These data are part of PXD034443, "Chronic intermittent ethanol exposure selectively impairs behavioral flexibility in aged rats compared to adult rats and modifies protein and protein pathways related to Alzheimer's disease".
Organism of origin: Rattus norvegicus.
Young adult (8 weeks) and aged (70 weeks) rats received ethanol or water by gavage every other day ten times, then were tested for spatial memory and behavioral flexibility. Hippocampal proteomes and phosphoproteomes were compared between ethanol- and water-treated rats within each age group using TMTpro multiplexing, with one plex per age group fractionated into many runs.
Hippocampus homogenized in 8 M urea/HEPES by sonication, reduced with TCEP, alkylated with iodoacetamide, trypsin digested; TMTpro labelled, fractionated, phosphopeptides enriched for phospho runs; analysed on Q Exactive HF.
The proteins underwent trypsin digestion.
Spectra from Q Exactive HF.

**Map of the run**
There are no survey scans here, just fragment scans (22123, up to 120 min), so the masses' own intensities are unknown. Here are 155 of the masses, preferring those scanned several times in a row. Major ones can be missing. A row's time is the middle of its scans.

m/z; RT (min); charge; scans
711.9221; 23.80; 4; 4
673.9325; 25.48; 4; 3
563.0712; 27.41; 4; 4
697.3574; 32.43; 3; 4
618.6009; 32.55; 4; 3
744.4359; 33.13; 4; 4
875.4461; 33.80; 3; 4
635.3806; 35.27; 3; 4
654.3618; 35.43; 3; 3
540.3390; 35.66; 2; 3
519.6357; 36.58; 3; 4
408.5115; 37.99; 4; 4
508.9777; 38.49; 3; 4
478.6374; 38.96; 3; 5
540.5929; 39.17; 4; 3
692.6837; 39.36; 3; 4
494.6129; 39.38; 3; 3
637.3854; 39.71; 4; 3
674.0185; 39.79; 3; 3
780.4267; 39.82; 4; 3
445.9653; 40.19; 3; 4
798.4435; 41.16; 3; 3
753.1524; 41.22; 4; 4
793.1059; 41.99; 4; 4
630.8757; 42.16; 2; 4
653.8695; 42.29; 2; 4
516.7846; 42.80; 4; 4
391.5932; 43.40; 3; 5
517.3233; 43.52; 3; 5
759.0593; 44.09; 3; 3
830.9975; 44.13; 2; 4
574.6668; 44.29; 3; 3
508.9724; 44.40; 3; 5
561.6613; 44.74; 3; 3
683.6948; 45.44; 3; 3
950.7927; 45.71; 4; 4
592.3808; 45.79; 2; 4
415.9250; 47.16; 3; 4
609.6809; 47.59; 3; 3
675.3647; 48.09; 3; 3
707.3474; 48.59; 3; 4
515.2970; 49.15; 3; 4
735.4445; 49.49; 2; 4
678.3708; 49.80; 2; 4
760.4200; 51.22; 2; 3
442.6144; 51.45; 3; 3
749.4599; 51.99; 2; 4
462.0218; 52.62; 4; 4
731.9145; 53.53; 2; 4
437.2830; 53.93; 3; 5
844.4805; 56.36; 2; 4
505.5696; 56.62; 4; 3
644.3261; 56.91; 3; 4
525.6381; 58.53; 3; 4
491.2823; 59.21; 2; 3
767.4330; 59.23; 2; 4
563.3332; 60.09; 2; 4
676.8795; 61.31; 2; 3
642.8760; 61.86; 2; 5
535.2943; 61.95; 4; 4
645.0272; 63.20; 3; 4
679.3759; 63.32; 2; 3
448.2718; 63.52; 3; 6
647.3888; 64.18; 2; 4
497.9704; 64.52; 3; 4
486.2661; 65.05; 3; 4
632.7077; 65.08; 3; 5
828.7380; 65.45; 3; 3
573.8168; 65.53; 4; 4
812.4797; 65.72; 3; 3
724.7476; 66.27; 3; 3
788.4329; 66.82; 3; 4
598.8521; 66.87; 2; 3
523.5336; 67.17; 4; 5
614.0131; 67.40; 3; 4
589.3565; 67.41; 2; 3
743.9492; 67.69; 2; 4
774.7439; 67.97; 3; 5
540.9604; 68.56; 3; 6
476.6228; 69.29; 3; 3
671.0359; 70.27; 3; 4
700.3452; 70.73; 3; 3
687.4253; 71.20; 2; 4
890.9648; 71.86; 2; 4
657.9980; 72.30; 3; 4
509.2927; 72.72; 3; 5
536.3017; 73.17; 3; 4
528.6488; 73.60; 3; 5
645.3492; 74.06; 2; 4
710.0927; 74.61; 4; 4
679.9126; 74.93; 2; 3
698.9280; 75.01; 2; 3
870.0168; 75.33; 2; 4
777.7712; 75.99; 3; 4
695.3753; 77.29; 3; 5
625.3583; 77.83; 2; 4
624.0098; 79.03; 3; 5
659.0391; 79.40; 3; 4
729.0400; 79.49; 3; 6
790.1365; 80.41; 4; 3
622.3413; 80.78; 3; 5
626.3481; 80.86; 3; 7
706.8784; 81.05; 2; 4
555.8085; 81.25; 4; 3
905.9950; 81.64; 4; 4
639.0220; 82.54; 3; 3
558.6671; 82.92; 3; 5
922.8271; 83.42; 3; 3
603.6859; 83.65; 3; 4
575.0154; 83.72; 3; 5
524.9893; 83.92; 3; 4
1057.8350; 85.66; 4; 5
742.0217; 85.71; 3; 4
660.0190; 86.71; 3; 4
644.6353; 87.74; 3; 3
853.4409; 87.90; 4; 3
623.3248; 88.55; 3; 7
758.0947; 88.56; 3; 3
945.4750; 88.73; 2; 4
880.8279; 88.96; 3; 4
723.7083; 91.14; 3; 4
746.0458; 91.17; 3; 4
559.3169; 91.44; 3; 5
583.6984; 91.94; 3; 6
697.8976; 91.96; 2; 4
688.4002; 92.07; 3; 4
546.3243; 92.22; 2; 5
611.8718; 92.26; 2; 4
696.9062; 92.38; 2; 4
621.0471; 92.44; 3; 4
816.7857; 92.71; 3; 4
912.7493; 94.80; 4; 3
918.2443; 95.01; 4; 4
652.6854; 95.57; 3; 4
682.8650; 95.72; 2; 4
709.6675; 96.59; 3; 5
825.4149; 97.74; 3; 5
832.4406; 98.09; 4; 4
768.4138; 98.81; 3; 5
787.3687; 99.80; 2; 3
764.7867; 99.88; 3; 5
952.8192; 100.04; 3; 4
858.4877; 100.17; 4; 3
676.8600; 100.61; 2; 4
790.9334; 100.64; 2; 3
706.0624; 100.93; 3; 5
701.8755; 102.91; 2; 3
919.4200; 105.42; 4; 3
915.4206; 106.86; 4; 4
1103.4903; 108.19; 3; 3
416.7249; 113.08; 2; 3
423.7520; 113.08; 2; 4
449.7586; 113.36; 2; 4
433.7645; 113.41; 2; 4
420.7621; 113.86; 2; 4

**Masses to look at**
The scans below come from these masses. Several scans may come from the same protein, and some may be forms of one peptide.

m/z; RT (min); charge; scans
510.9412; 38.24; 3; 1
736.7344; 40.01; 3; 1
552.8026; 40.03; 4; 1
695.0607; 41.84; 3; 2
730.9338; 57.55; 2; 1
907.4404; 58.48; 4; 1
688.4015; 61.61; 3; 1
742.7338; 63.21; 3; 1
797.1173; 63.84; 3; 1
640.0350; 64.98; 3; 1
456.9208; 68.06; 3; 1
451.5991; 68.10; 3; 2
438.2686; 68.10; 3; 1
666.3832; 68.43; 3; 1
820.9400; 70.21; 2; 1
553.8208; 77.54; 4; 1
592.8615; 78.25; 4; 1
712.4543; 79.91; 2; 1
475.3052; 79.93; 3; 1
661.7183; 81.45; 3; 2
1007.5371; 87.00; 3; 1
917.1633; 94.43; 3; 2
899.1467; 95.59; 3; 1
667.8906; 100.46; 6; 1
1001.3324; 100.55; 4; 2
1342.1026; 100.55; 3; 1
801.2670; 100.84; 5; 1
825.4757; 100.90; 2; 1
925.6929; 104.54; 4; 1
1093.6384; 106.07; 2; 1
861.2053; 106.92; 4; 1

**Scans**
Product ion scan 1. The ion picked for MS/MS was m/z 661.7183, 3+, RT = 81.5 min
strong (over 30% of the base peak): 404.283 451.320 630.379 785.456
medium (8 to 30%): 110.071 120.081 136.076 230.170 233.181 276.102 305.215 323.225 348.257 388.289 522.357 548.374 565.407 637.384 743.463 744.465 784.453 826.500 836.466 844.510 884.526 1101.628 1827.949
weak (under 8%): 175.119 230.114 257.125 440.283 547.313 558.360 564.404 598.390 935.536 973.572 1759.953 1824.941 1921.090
Annotated peaks: 120.081 is imm F | 230.114 is internal-TQ | 257.125 is internal-QQ | 305.215 is tag ion | 404.283 is b1 | 451.320 is y1 | 522.357 is y2 | 630.379 is b3 | 637.384 is y3 | 743.463 is b4 | 784.453 is y4 | 826.500 is b5-H2O | 844.510 is b5
Rank 1: [TMTpro]-VPELTQQVFDAK[TMTpro]
Match probability: 99%

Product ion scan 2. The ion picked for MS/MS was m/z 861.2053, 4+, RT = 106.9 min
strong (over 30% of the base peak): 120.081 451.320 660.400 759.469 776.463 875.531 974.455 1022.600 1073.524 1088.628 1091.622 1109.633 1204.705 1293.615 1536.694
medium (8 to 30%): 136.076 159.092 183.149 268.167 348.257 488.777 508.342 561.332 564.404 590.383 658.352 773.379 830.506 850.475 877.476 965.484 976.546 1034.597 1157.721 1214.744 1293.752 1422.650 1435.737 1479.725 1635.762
Annotated peaks: 120.081 is imm F | 136.076 is imm Y | 159.092 is imm W | 268.167 is internal-GPI | 590.383 is b3 | 658.352 is y6 | 773.379 is y7 | 776.463 is b4 | 875.531 is b5 | 974.455 is y9 | 1022.600 is b6 | 1073.524 is y10 | 1091.622 is b7-H2O | 1109.633 is b7 | 1204.705 is b8-H2O | 1293.615 is y12 | 1293.752 is b9 | 1422.650 is y13 | 1536.694 is y14 | 1635.762 is y15
Rank 1: [TMTpro]-VVSWVFSIAVFGPIVNEGYVNSDSGPELR
Match probability: 99%

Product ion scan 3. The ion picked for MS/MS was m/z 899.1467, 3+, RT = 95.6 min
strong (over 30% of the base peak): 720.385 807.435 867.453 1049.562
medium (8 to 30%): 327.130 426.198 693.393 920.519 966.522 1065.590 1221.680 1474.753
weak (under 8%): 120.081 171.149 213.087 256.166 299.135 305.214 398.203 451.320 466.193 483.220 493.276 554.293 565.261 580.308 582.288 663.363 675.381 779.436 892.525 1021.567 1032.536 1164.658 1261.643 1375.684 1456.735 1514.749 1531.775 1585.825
Annotated peaks: 120.081 is imm F | 213.087 is internal-PD | 256.166 is internal-VGV | 305.214 is tag ion | 327.130 is internal-PDN | 426.198 is internal-PDNV | 451.320 is y1 | 483.220 is internal-PDNVG | 493.276 is b2 | 580.308 is b3 | 582.288 is internal-PDNVGV | 663.363 is y3 | 675.381 is b4-H2O | 693.393 is b4 | 720.385 is y4 | 779.436 is a5 | 807.435 is b5 | 867.453 is y5 | 892.525 is a6 | 920.519 is b6 | 966.522 is y6 | 1021.567 is a7 | 1032.536 is b7-NH3 | 1049.562 is b7 | 1065.590 is y7 | 1164.658 is y8 | 1221.680 is y9 | 1261.643 is b9 | 1375.684 is b10 | 1456.735 is b11-H2O | 1474.753 is b11 | 1514.749 is b12-NH3 | 1531.775 is b12
Rank 1: [TMTpro]-GMSLNLEPDNVGVVVFGN[Ammonia-loss]DK[TMTpro]
Match probability: 75%

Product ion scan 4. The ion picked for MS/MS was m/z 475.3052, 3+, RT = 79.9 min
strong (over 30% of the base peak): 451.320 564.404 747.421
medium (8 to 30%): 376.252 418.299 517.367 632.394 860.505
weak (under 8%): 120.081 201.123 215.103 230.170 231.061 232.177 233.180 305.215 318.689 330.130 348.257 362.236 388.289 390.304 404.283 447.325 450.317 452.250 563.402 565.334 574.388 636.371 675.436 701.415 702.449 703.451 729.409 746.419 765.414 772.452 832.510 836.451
Annotated peaks: 215.103 is internal-VD | 231.061 is internal-DD | 305.215 is tag ion | 330.130 is internal-VDD | 390.304 is a1 | 418.299 is b1 | 451.320 is y1 | 517.367 is b2 | 564.404 is y2 | 632.394 is b3 | 729.409 is b4-H2O | 747.421 is b4 | 832.510 is a5 | 860.505 is b5
Rank 1: [TMTpro]-LVDDILK[TMTpro]
Match probability: 99%

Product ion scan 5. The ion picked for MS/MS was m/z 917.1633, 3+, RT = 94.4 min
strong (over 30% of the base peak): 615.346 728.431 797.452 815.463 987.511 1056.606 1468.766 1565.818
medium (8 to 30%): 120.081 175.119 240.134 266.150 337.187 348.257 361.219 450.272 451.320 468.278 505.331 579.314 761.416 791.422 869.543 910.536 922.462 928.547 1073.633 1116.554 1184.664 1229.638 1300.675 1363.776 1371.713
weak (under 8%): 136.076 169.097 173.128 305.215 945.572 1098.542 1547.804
Annotated peaks: 120.081 is imm F | 136.076 is imm Y | 169.097 is internal-PA | 175.119 is y1 | 240.134 is internal-PAA | 266.150 is internal-PPA | 305.215 is tag ion | 337.187 is internal-PPAA | 361.219 is y3 | 450.272 is internal-PPAAL | 468.278 is b1 | 579.314 is internal-PPAALE | 615.346 is b2 | 728.431 is b3 | 761.416 is y7 | 797.452 is b4-H2O | 815.463 is b4 | 910.536 is b5-H2O | 928.547 is b5 | 987.511 is y9 | 1056.606 is b6 | 1098.542 is y10-H2O | 1116.554 is y10 | 1184.664 is b7 | 1229.638 is y11 | 1300.675 is y12 | 1371.713 is y13 | 1468.766 is y14 | 1547.804 is y15-H2O | 1565.818 is y15
Rank 1: [TMTpro]-YFISLQQPPAALEPESVVDVSR
Match probability: 99%

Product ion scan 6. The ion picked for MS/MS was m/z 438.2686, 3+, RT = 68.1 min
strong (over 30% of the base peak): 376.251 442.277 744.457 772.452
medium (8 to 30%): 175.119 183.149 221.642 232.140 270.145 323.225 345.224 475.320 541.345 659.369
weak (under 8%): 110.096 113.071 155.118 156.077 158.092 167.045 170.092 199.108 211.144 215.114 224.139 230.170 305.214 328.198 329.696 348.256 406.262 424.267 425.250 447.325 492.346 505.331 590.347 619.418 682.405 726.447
Annotated peaks: 158.092 is y1-NH3 | 175.119 is y1 | 183.149 is internal-PI-CO | 211.144 is internal-PI | 215.114 is y2-NH3 | 221.642 is y4++ | 232.140 is y2 | 305.214 is tag ion | 328.198 is y3-NH3 | 345.224 is y3 | 348.256 is a1 | 376.251 is b1 | 424.267 is y4-H2O | 425.250 is y4-NH3 | 442.277 is y4 | 447.325 is a2 | 475.320 is b2 | 541.345 is y5 | 590.347 is b3 | 659.369 is b4 | 744.457 is a5 | 772.452 is b5
Rank 1: [TMTpro]-AVDS[Dehydrated]LVPIGR
Match probability: 85%

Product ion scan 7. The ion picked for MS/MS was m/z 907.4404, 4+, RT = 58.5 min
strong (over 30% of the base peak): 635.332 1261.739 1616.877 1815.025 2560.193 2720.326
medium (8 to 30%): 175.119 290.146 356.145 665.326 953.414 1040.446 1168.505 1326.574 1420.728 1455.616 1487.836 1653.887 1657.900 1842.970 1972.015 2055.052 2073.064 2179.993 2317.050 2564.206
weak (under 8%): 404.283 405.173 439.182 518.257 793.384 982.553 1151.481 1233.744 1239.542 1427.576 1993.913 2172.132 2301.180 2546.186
Annotated peaks: 175.119 is y1 | 290.146 is y2 | 356.145 is internal-PEE | 405.173 is y3 | 518.257 is y4 | 635.332 is b3 | 665.326 is y5 | 793.384 is y6 | 953.414 is y7 | 982.553 is internal-PPK[TMTpro]PEE | 1040.446 is y8 | 1151.481 is y9-NH3 | 1168.505 is y9 | 1233.744 is a6 | 1239.542 is y10 | 1261.739 is b6 | 1326.574 is y11 | 1455.616 is y12 | 1487.836 is b8 | 1616.877 is b9 | 1842.970 is b11 | 1972.015 is b12 | 2055.052 is b13-H2O | 2073.064 is b13 | 2172.132 is b14 | 2301.180 is b15
Rank 1: [TMTpro]-ESNPPK[TMTpro]PEEPEETVESAQSC[Carbamidomethyl]QFLDDR
Match probability: 99%

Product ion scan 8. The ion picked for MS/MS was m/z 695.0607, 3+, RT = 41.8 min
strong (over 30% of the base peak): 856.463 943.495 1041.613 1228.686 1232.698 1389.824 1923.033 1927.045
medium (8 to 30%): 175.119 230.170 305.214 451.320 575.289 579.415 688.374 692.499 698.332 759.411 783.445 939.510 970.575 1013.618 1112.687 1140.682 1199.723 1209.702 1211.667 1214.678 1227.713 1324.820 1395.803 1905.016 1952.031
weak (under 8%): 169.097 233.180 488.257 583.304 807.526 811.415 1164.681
Annotated peaks: 175.119 is y1 | 305.214 is tag ion | 488.257 is y5 | 575.289 is y6 | 688.374 is y7 | 759.411 is y8 | 783.445 is b6-NH3 | 856.463 is y9 | 943.495 is y10 | 970.575 is b8 | 1013.618 is a9 | 1041.613 is b9 | 1112.687 is a10 | 1140.682 is b10 | 1199.723 is a11 | 1209.702 is b11-H2O | 1227.713 is b11 | 1395.803 is b13
Rank 1: [TMTpro]-RPAGGGLGAVSPALSGGQAR
Match probability: 90%

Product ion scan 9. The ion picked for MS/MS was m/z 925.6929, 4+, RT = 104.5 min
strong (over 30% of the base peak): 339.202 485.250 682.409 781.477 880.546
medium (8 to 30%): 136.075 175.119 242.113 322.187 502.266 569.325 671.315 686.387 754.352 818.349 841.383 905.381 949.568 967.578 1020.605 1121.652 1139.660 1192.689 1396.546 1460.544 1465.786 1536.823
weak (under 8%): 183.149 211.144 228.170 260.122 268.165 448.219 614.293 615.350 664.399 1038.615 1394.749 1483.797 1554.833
Annotated peaks: 136.075 is imm Y | 175.119 is y1 | 183.149 is internal-PL-CO | 211.144 is internal-PL | 242.113 is internal-SAT-H2O | 260.122 is internal-SAT | 322.187 is y2 | 339.202 is internal-PLQ | 485.250 is y3 | 502.266 is internal-PLQY | 569.325 is b2 | 614.293 is y4 | 615.350 is internal-PLQYL | 664.399 is b3-H2O | 671.315 is y5 | 682.409 is b3 | 686.387 is internal-PLQYLA | 754.352 is y6-CH4SO | 781.477 is b4 | 818.349 is y6 | 841.383 is y7-CH4SO | 880.546 is b5 | 905.381 is y7 | 949.568 is b6-H2O | 967.578 is b6 | 1020.605 is b7-H2O | 1038.615 is b7 | 1121.652 is b8-H2O | 1139.660 is b8 | 1192.689 is b9-H2O | 1394.749 is b11-H2O | 1396.546 is y12-CH4SO | 1460.544 is y12 | 1465.786 is b12-H2O | 1483.797 is b12 | 1536.823 is b13-H2O | 1554.833 is b13
Rank 1: [TMTpro]-YTIVVSATASDAAPLQYLAPYSGC[Trioxidation]SM[Oxidation]GEYFR
Match probability: 85%

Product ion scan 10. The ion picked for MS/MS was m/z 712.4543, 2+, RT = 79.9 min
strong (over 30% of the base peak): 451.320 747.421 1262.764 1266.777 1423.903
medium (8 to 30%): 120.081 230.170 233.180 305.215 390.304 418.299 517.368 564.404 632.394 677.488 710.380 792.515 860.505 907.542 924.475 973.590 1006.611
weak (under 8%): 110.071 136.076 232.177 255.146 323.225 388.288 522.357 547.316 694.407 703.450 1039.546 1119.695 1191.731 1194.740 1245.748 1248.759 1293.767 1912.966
Same neutral mass as scan 4, at another charge and at about the same time. The peaks in common include that scan's b1, b2, b3, b4, b5, y1 and y2.
Annotated peaks: 305.215 is tag ion | 390.304 is a1 | 418.299 is b1 | 451.320 is y1 | 517.368 is b2 | 564.404 is y2 | 632.394 is b3 | 677.488 is y3 | 703.450 is prec-H2O++ | 747.421 is b4 | 792.515 is y4 | 860.505 is b5 | 907.542 is y5 | 973.590 is b6 | 1006.611 is y6 | 1423.903 is prec
Rank 1: [TMTpro]-LVDDILK[TMTpro]
Match probability: 99%

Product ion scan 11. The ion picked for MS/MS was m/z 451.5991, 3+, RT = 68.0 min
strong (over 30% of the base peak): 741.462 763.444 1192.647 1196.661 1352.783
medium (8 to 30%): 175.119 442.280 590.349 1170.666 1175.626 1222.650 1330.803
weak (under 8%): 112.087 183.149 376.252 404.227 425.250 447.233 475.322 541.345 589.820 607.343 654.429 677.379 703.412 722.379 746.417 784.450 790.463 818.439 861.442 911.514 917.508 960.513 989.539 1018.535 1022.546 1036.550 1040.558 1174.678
Against scan 6, this peptide measures about 39.99 Da heavier. The peaks in common include scan 6's b1, b2, y1, y4 and y5.
Annotated peaks: 112.087 is imm R-NH3 | 175.119 is y1 | 376.252 is b1 | 425.250 is y4-NH3 | 442.280 is y4 | 475.322 is b2 | 541.345 is y5 | 654.429 is y6 | 741.462 is y7 | 861.442 is y8-NH3 | 911.514 is b6 | 960.513 is y9-NH3 | 1352.783 is prec
Rank 1: [TMTpro]-AVDSLVPIGR + a sodium ion in place of a proton (+21.982 Da) (site open)
Match probability: 90%

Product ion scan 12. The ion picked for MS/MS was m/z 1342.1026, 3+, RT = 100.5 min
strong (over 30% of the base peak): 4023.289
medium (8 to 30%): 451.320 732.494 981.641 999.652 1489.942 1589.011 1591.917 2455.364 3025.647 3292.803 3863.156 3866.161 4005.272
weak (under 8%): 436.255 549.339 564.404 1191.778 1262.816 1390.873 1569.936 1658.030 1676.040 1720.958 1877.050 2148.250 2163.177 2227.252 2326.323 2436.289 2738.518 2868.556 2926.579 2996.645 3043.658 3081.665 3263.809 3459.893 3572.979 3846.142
Annotated peaks: 436.255 is b1 | 451.320 is y1 | 549.339 is b2 | 564.404 is y2 | 732.494 is y4 | 981.641 is b3 | 999.652 is y7 | 1191.778 is b5 | 1262.816 is b6 | 1390.873 is b7 | 1489.942 is b8 | 1569.936 is y13 | 1589.011 is b9 | 1658.030 is b10-H2O | 1676.040 is b10 | 1720.958 is y14 | 1877.050 is y16 | 2148.250 is b14 | 2163.177 is y19 | 2436.289 is y21 | 2455.364 is b17 | 2738.518 is b20 | 2926.579 is b22 | 3025.647 is b23 | 3043.658 is y27 | 3292.803 is b26
Rank 1: [TMTpro]-MLK[TMTpro]PLAQVVSWSQAGVEPSVMGVGPIPAIK[TMTpro] plus a sodium ion in place of a proton (+21.982 Da), site not determined
Match probability: 90%

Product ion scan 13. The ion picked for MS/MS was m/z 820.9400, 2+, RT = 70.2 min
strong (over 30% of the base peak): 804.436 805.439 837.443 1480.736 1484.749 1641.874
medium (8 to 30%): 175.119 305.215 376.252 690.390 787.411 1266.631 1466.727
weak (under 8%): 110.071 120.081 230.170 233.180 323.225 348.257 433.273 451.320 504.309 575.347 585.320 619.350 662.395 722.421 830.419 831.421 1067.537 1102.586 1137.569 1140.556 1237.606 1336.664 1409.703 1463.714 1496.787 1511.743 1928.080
Annotated peaks: 120.081 is imm F | 175.119 is y1 | 305.215 is tag ion | 348.257 is a1 | 376.252 is b1 | 433.273 is b2 | 504.309 is b3 | 575.347 is b4 | 722.421 is b5 | 787.411 is y7-NH3 | 804.436 is y7 | 837.443 is b6 | 1102.586 is b9-H2O | 1137.569 is y10
Rank 1: [TMTpro]-AGAAFDPVSFAQR
Match probability: 99%

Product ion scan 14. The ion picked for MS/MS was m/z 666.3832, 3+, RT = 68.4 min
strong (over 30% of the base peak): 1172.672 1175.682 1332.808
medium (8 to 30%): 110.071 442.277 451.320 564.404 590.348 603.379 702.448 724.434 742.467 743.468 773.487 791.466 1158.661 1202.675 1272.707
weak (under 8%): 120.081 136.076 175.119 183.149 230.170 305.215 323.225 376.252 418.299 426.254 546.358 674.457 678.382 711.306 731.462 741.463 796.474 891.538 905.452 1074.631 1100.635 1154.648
Annotated peaks: 305.215 is tag ion | 418.299 is b1 | 451.320 is y1 | 546.358 is b2 | 564.404 is y2 | 603.379 is b3 | 674.457 is a4 | 702.448 is b4 | 724.434 is y3 | 773.487 is b5 | 1202.675 is b9
Rank 1: [TMTpro]-LQGVATQAEAC[Carbamidomethyl]LK[TMTpro]
Match probability: 99%

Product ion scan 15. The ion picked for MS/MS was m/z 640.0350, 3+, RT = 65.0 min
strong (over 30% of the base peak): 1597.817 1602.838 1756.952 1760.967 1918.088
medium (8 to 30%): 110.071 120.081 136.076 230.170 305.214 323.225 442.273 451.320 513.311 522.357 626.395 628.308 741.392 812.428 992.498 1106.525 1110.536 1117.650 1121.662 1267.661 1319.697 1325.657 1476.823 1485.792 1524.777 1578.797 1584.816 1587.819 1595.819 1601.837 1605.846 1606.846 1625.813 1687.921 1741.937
Annotated peaks: 110.071 is imm H | 136.076 is imm Y | 305.214 is tag ion | 442.273 is b1 | 451.320 is y1 | 513.311 is b2 | 626.395 is b3 | 1267.661 is b8 | 1476.823 is y10 | 1918.088 is prec
Rank 1: [TMTpro]-HALIIYDDLSK[TMTpro] with a sodium ion in place of a proton (+21.982 Da); the site is not settled
Match probability: 40%

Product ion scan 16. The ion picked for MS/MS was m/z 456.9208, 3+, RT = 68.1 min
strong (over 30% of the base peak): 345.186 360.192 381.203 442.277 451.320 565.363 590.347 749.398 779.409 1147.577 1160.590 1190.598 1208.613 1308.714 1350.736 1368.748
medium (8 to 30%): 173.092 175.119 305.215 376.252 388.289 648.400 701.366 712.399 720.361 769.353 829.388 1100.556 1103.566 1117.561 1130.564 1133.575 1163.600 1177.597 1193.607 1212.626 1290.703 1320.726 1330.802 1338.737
Annotated peaks: none made
Rank 1: no peptide assigned

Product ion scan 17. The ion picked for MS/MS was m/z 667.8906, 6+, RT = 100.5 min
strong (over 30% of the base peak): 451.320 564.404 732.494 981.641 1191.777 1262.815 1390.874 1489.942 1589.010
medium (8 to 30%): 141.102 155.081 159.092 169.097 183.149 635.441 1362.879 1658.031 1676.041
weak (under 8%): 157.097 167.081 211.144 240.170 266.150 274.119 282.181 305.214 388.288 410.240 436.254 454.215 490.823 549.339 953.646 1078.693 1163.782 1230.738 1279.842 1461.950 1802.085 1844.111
Compared with scan 12, this peptide measures about 21.99 Da lighter. Recurring here: that scan's b6, b7, b8, b9, b10, y1, y2 and y4.
Annotated peaks: 141.102 is internal-PA-CO | 155.081 is internal-GP | 157.097 is internal-GV | 159.092 is imm W | 169.097 is internal-PA | 183.149 is internal-PL-CO | 211.144 is internal-PL | 274.119 is internal-SW | 282.181 is internal-PLA | 305.214 is tag ion | 410.240 is internal-PLAQ | 436.254 is b1 | 451.320 is y1 | 549.339 is b2 | 564.404 is y2 | 635.441 is y3 | 732.494 is y4 | 953.646 is a3 | 981.641 is b3 | 1078.693 is b4 | 1163.782 is a5 | 1191.777 is b5 | 1262.815 is b6 | 1362.879 is a7 | 1390.874 is b7 | 1461.950 is a8 | 1489.942 is b8 | 1589.010 is b9 | 1658.031 is b10-H2O | 1676.041 is b10 | 1844.111 is b11-H2O
Rank 1: [TMTpro]-MLK[TMTpro]PLAQVVSWSQAGVEPSVMGVGPIPAIK[TMTpro]
Match probability: 90%

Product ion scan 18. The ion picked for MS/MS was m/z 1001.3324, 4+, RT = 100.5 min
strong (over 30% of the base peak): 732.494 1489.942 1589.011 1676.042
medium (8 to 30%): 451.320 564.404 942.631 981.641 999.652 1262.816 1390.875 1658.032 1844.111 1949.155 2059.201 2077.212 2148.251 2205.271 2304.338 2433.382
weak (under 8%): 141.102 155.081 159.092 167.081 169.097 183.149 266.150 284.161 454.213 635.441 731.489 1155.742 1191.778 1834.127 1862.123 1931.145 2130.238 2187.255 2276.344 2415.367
Same neutral mass as scan 17, in a different charge state and at about the same time. Recurring here: that scan's b7, b8, b9, b10, y1, y2, y3 and y4.
Annotated peaks: 141.102 is internal-PA-CO | 155.081 is internal-GP | 159.092 is imm W | 169.097 is internal-PA | 266.150 is internal-PSV-H2O | 284.161 is internal-PSV | 451.320 is y1 | 564.404 is y2 | 635.441 is y3 | 732.494 is y4 | 942.631 is y6 | 981.641 is b3 | 999.652 is y7 | 1155.742 is y9 | 1191.778 is b5 | 1262.816 is b6 | 1390.875 is b7 | 1489.942 is b8 | 1589.011 is b9 | 1658.032 is b10-H2O | 1676.042 is b10 | 1834.127 is a11 | 1844.111 is b11-H2O | 1862.123 is b11 | 1931.145 is b12-H2O | 1949.155 is b12 | 2059.201 is b13-H2O | 2077.212 is b13 | 2130.238 is b14-H2O | 2148.251 is b14 | 2187.255 is b15-H2O | 2205.271 is b15 | 2276.344 is a16 | 2304.338 is b16 | 2415.367 is b17-H2O | 2433.382 is b17
Rank 1: [TMTpro]-MLK[TMTpro]PLAQVVSWSQAGVEPSVMGVGPIPAIK[TMTpro]
Match probability: 99%

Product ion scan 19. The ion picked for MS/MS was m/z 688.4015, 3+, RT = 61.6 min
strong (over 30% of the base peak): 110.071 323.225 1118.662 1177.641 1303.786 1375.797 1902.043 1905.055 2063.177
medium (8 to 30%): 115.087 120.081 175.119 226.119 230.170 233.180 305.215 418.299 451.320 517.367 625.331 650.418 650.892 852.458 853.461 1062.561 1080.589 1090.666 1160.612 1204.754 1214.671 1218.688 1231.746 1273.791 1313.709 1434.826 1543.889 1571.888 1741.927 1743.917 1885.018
Annotated peaks: 305.215 is tag ion | 451.320 is y1 | 1218.688 is y7 | 1313.709 is b9 | 2063.177 is prec
Rank 1: [TMTpro]-NAAQRPLEELWK[TMTpro]
Match probability: 40%

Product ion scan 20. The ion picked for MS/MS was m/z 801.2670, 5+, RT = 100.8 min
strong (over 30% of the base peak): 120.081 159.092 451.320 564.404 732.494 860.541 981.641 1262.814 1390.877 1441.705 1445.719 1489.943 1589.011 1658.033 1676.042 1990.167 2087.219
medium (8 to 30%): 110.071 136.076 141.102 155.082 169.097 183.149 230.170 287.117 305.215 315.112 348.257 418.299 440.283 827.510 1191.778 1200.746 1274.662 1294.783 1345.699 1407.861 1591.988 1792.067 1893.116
The same neutral mass as scan 17, in a different charge state and at about the same time. Shared peaks include scan 17's b6, b7, b8, b9, b10, y1, y2 and y4.
Annotated peaks: 141.102 is internal-PA-CO | 155.082 is internal-GP | 159.092 is imm W | 169.097 is internal-PA | 305.215 is tag ion | 451.320 is y1 | 564.404 is y2 | 732.494 is y4 | 981.641 is b3 | 1191.778 is b5 | 1262.814 is b6 | 1390.877 is b7 | 1489.943 is b8 | 1589.011 is b9 | 1658.033 is b10-H2O | 1676.042 is b10
Rank 1: [TMTpro]-MLK[TMTpro]PLAQVVSWSQAGVEPSVMGVGPIPAIK[TMTpro]
Match probability: 90%

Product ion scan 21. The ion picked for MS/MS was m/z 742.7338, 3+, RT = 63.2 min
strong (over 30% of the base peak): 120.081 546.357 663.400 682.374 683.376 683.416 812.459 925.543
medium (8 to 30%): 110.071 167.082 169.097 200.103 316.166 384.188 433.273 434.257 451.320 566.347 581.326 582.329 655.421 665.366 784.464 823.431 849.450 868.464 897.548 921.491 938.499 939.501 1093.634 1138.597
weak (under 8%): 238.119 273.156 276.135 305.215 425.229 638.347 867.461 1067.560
Annotated peaks: 110.071 is imm H | 120.081 is imm F | 169.097 is internal-PA | 305.215 is tag ion | 316.166 is internal-PAF | 433.273 is b1 | 451.320 is y1 | 546.357 is b2 | 566.347 is y2 | 655.421 is a3 | 663.400 is y3 | 683.416 is b3 | 784.464 is a4 | 812.459 is b4 | 823.431 is y4 | 897.548 is a5 | 925.543 is b5 | 1093.634 is b7
Rank 1: [TMTpro]-QLHEIPAFYC[Carbamidomethyl]PDK[TMTpro]
Match probability: 99%

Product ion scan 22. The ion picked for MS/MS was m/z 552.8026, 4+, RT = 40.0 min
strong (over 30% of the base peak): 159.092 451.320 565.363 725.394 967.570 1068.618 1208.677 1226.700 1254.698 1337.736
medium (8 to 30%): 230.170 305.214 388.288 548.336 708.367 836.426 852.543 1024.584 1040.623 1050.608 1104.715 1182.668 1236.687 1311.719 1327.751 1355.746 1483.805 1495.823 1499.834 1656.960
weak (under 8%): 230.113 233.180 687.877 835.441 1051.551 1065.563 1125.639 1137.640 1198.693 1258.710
Annotated peaks: 159.092 is imm W | 230.113 is internal-TQ | 305.214 is tag ion | 451.320 is y1 | 548.336 is y2-NH3 | 565.363 is y2 | 708.367 is y3-NH3 | 725.394 is y3 | 835.441 is y4-H2O | 836.426 is y4-NH3 | 852.543 is b2 | 967.570 is b3 | 1040.623 is a4 | 1050.608 is b4-H2O | 1068.618 is b4 | 1226.700 is a5 | 1236.687 is b5-H2O | 1254.698 is b5 | 1327.751 is a6 | 1337.736 is b6-H2O | 1355.746 is b6 | 1483.805 is b7
Rank 1: [TMTpro]-DK[TMTpro]DTWTQC[Carbamidomethyl]NK[TMTpro]
Match probability: 99%

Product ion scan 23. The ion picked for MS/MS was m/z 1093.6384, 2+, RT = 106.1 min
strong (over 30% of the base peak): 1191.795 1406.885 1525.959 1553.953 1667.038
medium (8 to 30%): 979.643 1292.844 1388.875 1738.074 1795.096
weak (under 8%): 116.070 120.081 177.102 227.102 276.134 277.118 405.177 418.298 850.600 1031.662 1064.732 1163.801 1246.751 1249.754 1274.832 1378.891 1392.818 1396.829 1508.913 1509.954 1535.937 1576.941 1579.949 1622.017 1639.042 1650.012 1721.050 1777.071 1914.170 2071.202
Annotated peaks: 116.070 is y1 | 120.081 is imm F | 227.102 is y2-H2O | 276.134 is internal-AGF | 277.118 is internal-FE | 405.177 is internal-AGFE | 418.298 is b1 | 850.600 is b2 | 979.643 is b3 | 1163.801 is a5 | 1191.795 is b5 | 1274.832 is b6-H2O | 1292.844 is b6 | 1378.891 is a7 | 1388.875 is b7-H2O | 1406.885 is b7 | 1525.959 is a8 | 1535.937 is b8-H2O | 1553.953 is b8 | 1639.042 is a9 | 1650.012 is b9-NH3 | 1667.038 is b9 | 1721.050 is b10-NH3 | 1738.074 is b10 | 1777.071 is b11-H2O | 1795.096 is b11 | 2071.202 is b13
Rank 1: [TMTpro]-LK[TMTpro]EIVTNFLAGFEP
Match probability: 99%

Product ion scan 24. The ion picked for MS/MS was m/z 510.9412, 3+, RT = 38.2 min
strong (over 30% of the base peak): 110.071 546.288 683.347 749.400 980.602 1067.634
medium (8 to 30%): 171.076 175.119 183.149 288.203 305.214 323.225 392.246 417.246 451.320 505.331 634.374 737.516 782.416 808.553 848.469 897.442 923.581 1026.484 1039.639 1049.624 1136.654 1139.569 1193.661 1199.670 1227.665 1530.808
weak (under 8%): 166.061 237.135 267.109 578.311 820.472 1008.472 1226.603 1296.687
Annotated peaks: 110.071 is imm H | 175.119 is y1 | 237.135 is internal-VH | 267.109 is internal-HE | 288.203 is y2 | 305.214 is tag ion | 392.246 is b1 | 417.246 is y3 | 505.331 is b2 | 546.288 is y4 | 634.374 is b3 | 683.347 is y5 | 749.400 is b4 | 782.416 is y6 | 820.472 is a5 | 848.469 is b5 | 897.442 is y7 | 1008.472 is y8-H2O | 1026.484 is y8 | 1139.569 is y9 | 1530.808 is prec
Rank 1: [TMTpro]-SIEDVHEEIR
Match probability: 99%

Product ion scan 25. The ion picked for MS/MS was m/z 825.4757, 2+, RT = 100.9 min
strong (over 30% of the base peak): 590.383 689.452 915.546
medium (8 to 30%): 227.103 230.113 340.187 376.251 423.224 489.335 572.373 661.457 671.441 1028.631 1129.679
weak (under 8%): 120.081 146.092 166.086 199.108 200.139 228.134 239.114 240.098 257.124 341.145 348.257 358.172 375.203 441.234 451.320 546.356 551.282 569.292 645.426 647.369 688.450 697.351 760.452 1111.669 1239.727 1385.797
Annotated peaks: 120.081 is imm F | 166.086 is y1 | 199.108 is internal-PE-CO | 200.139 is internal-QV-CO | 227.103 is internal-PE | 228.134 is internal-QV | 230.113 is internal-TQ | 257.124 is internal-QQ | 340.187 is internal-PEL | 348.257 is a1 | 358.172 is internal-TQQ | 375.203 is y3-H2O | 376.251 is b1 | 441.234 is internal-PELT | 489.335 is b2 | 569.292 is internal-PELTQ | 572.373 is b3-H2O | 590.383 is b3 | 661.457 is a4 | 671.441 is b4-H2O | 689.452 is b4 | 697.351 is internal-PELTQQ | 915.546 is b6 | 1028.631 is b7 | 1111.669 is b8-H2O | 1129.679 is b8 | 1239.727 is b9-H2O | 1385.797 is b10
Rank 1: [TMTpro]-ALTVPELTQQVF
Match probability: 99%

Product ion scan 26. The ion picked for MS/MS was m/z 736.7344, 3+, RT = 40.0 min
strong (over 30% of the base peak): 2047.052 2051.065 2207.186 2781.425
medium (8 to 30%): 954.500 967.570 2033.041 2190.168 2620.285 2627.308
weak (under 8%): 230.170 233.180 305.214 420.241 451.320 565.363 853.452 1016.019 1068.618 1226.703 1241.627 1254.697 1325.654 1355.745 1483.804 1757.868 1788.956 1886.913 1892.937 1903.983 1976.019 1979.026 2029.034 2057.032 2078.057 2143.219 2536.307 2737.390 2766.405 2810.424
The same neutral mass as scan 22, at another charge and at about the same time. Recurring here: that scan's b3, b4, b5, b6, b7, y1 and y2.
Annotated peaks: 305.214 is tag ion | 420.241 is b1 | 451.320 is y1 | 565.363 is y2 | 853.452 is y4 | 954.500 is y5 | 967.570 is b3 | 1068.618 is b4 | 1226.703 is a5 | 1241.627 is y7 | 1254.697 is b5 | 1355.745 is b6 | 1483.804 is b7 | 1757.868 is b9 | 1788.956 is y9
Rank 1: [TMTpro]-DK[TMTpro]DTWTQC[Carbamidomethyl]NK[TMTpro]
Match probability: 90%

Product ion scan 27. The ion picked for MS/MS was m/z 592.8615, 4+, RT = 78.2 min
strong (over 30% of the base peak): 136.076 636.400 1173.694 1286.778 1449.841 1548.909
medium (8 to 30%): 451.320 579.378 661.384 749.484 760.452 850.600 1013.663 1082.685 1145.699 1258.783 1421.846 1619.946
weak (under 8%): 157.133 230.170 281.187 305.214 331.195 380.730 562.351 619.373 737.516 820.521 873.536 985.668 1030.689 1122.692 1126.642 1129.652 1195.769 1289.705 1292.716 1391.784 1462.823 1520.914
Annotated peaks: 136.076 is imm Y | 305.214 is tag ion | 451.320 is y1 | 562.351 is y2-NH3 | 579.378 is y2 | 619.373 is y3-NH3 | 636.400 is y3 | 737.516 is b1 | 749.484 is y4 | 820.521 is y5 | 850.600 is b2 | 985.668 is a3 | 1013.663 is b3 | 1145.699 is a4 | 1173.694 is b4 | 1258.783 is a5 | 1286.778 is b5 | 1421.846 is a6 | 1449.841 is b6 | 1520.914 is a7 | 1548.909 is b7 | 1619.946 is b8
Rank 1: [TMTpro]-K[TMTpro]LYC[Carbamidomethyl]IYVAIGQK[TMTpro]
Match probability: 99%

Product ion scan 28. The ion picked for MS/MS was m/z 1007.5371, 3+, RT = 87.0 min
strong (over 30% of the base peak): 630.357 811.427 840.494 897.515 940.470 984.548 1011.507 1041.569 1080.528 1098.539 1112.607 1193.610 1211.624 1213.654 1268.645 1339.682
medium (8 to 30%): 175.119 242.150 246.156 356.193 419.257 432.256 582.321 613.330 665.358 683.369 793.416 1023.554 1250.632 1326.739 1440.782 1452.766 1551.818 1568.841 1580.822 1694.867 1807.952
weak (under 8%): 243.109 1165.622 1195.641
Annotated peaks: 175.119 is y1 | 242.150 is internal-LQ | 243.109 is internal-QN | 246.156 is y2 | 356.193 is internal-LQN | 419.257 is b1 | 432.256 is y4 | 582.321 is b2 | 613.330 is y6-NH3 | 630.357 is y6 | 665.358 is b3-H2O | 683.369 is b3 | 793.416 is b4-H2O | 811.427 is b4 | 840.494 is y8 | 897.515 is y9 | 940.470 is b5 | 984.548 is y10 | 1011.507 is b6 | 1023.554 is y11-H2O | 1041.569 is y11 | 1080.528 is b7-H2O | 1098.539 is b7 | 1112.607 is y12 | 1193.610 is b8-H2O | 1195.641 is y13-H2O | 1211.624 is b8 | 1213.654 is y13 | 1250.632 is b9-H2O | 1268.645 is b9 | 1326.739 is y14 | 1339.682 is b10 | 1440.782 is y15 | 1452.766 is b11 | 1551.818 is y16-NH3 | 1568.841 is y16 | 1580.822 is b12 | 1694.867 is b13 | 1807.952 is b14
Rank 1: [TMTpro]-NYTQEASLGALQNLTAGSGPIPTSVAR
Match probability: 99%

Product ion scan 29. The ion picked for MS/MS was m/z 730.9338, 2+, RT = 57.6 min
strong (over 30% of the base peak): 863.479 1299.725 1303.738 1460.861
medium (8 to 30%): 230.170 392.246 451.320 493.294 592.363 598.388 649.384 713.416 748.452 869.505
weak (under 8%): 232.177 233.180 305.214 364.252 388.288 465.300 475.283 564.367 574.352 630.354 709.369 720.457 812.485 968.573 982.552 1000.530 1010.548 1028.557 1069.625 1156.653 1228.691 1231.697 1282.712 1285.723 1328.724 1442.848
Annotated peaks: 305.214 is tag ion | 364.252 is a1 | 392.246 is b1 | 451.320 is y1 | 465.300 is a2 | 475.283 is b2-H2O | 493.294 is b2 | 564.367 is a3 | 574.352 is b3-H2O | 592.363 is b3 | 598.388 is y2 | 649.384 is b4 | 713.416 is y3 | 720.457 is a5 | 748.452 is b5 | 812.485 is y4 | 863.479 is b6 | 869.505 is y5 | 968.573 is y6 | 982.552 is a7 | 1010.548 is b7 | 1069.625 is y7 | 1460.861 is prec
Rank 1: [TMTpro]-STVGVDFK[TMTpro]
Match probability: 99%

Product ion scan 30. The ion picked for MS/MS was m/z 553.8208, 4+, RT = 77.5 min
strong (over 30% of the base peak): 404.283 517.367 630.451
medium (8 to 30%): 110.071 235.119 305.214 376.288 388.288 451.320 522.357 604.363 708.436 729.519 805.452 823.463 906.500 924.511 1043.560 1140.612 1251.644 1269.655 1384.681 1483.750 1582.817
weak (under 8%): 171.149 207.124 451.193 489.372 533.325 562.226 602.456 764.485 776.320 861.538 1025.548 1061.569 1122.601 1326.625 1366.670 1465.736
Annotated peaks: none made
Rank 1: unidentified

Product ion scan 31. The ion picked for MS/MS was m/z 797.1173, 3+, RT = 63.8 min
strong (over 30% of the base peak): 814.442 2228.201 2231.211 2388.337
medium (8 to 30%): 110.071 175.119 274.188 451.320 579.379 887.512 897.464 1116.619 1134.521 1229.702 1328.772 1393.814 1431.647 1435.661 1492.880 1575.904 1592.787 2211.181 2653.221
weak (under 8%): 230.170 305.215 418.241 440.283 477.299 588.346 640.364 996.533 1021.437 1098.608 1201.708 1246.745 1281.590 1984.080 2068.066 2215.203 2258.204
Annotated peaks: 175.119 is y1 | 305.215 is tag ion | 477.299 is b2 | 588.346 is y5 | 640.364 is b3 | 814.442 is y7 | 897.464 is b5 | 996.533 is b6 | 1246.745 is y8 | 1393.814 is y9 | 1492.880 is y10 | 1575.904 is b8 | 1984.080 is y14
Rank 1: [TMTpro]-TAYQEVFK[TMTpro]PENVSLR
Match probability: 99%

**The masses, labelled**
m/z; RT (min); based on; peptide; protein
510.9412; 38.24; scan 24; [TMTpro]-SIEDVHEEIR; Dtymk
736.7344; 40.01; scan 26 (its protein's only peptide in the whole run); [TMTpro]-DK[TMTpro]DTWTQC[Carbamidomethyl]NK[TMTpro]; Adam22 (rests on one peptide)
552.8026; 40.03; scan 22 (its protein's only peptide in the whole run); [TMTpro]-DK[TMTpro]DTWTQC[Carbamidomethyl]NK[TMTpro]; Adam22 (rests on one peptide)
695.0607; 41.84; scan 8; [TMTpro]-RPAGGGLGAVSPALSGGQAR; Rab12
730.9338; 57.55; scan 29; [TMTpro]-STVGVDFK[TMTpro]; Rab12
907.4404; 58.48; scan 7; [TMTpro]-ESNPPK[TMTpro]PEEPEETVESAQSC[Carbamidomethyl]QFLDDR; Ttc3
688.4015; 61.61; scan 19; [TMTpro]-NAAQRPLEELWK[TMTpro] (only a guess); Dtymk, if the peptide is right
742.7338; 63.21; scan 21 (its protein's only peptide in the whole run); [TMTpro]-QLHEIPAFYC[Carbamidomethyl]PDK[TMTpro]; Fam117b (rests on one peptide)
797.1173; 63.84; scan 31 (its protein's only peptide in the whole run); [TMTpro]-TAYQEVFK[TMTpro]PENVSLR; Smg5 (rests on one peptide)
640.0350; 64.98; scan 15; [TMTpro]-HALIIYDDLSK[TMTpro] plus a sodium ion in place of a proton (+21.982 Da), site not determined (only a guess); Atp5f1a, if the peptide is right
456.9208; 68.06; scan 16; unassigned; -
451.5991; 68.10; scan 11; [TMTpro]-AVDSLVPIGR with a sodium ion in place of a proton (+21.982 Da); the site is not settled; Atp5f1a
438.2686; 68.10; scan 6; [TMTpro]-AVDS[Dehydrated]LVPIGR; Atp5f1a
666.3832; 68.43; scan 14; [TMTpro]-LQGVATQAEAC[Carbamidomethyl]LK[TMTpro]; Ttc3
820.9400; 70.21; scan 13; [TMTpro]-AGAAFDPVSFAQR; Syngr3
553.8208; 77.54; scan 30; unassigned; -
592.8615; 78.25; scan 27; [TMTpro]-K[TMTpro]LYC[Carbamidomethyl]IYVAIGQK[TMTpro]; Atp5f1a
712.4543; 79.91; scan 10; [TMTpro]-LVDDILK[TMTpro]; Rab12
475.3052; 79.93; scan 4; [TMTpro]-LVDDILK[TMTpro]; Rab12
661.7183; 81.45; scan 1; [TMTpro]-VPELTQQVFDAK[TMTpro]; Tubb5
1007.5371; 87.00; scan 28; [TMTpro]-NYTQEASLGALQNLTAGSGPIPTSVAR; Pkp2
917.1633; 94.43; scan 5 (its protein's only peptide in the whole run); [TMTpro]-YFISLQQPPAALEPESVVDVSR; Rnf25 (rests on one peptide)
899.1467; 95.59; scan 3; [TMTpro]-GMSLNLEPDNVGVVVFGN[Ammonia-loss]DK[TMTpro] (uncertain); Atp5f1a, if the peptide is right
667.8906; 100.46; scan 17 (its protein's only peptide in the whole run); [TMTpro]-MLK[TMTpro]PLAQVVSWSQAGVEPSVMGVGPIPAIK[TMTpro]; Acat2 (rests on one peptide)
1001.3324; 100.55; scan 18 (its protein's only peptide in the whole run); [TMTpro]-MLK[TMTpro]PLAQVVSWSQAGVEPSVMGVGPIPAIK[TMTpro]; Acat2 (rests on one peptide)
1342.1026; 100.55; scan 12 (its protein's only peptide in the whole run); [TMTpro]-MLK[TMTpro]PLAQVVSWSQAGVEPSVMGVGPIPAIK[TMTpro] with a sodium ion in place of a proton (+21.982 Da) (unlocalised); Acat2 (rests on one peptide)
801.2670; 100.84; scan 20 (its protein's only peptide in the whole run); [TMTpro]-MLK[TMTpro]PLAQVVSWSQAGVEPSVMGVGPIPAIK[TMTpro]; Acat2 (rests on one peptide)
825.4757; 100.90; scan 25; [TMTpro]-ALTVPELTQQVF; Tubb5
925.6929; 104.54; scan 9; [TMTpro]-YTIVVSATASDAAPLQYLAPYSGC[Trioxidation]SM[Oxidation]GEYFR; Atp5f1a
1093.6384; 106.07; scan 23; [TMTpro]-LK[TMTpro]EIVTNFLAGFEP; Atp5f1a
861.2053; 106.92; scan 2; [TMTpro]-VVSWVFSIAVFGPIVNEGYVNSDSGPELR; Syngr3

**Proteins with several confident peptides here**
- Scans 1 and 25: 2 peptides of Tubulin beta-5 chain (Tubb5, P69897). These scans cover residues 283-297 of its 444 residues.
- Scans 2 and 13: 2 peptides of Synaptogyrin 3 (Syngr3, D4ABK1). These scans cover residues 101-113 and 120-148 of its 319 residues.
- Scans 4, 8, 10 and 29: 3 peptides of Ras-related protein Rab-12 (Rab12, P35284). These scans cover residues 10-29, 72-79 and 199-205 of its 243 residues.
- Scans 6, 9, 11, 23 and 27: 4 peptides of ATP synthase F(1) complex subunit alpha, mitochondrial (Atp5f1a, P15999). These scans cover residues 195-204, 241-252, 271-301 and 540-553 of its 553 residues. Scans 3 and 15 may belong here too.
- Scans 7 and 14: 2 peptides of E3 ubiquitin-protein ligase TTC3 (Ttc3, D3ZSP7). These scans cover residues 814-839 and 1661-1673 of its 2000 residues.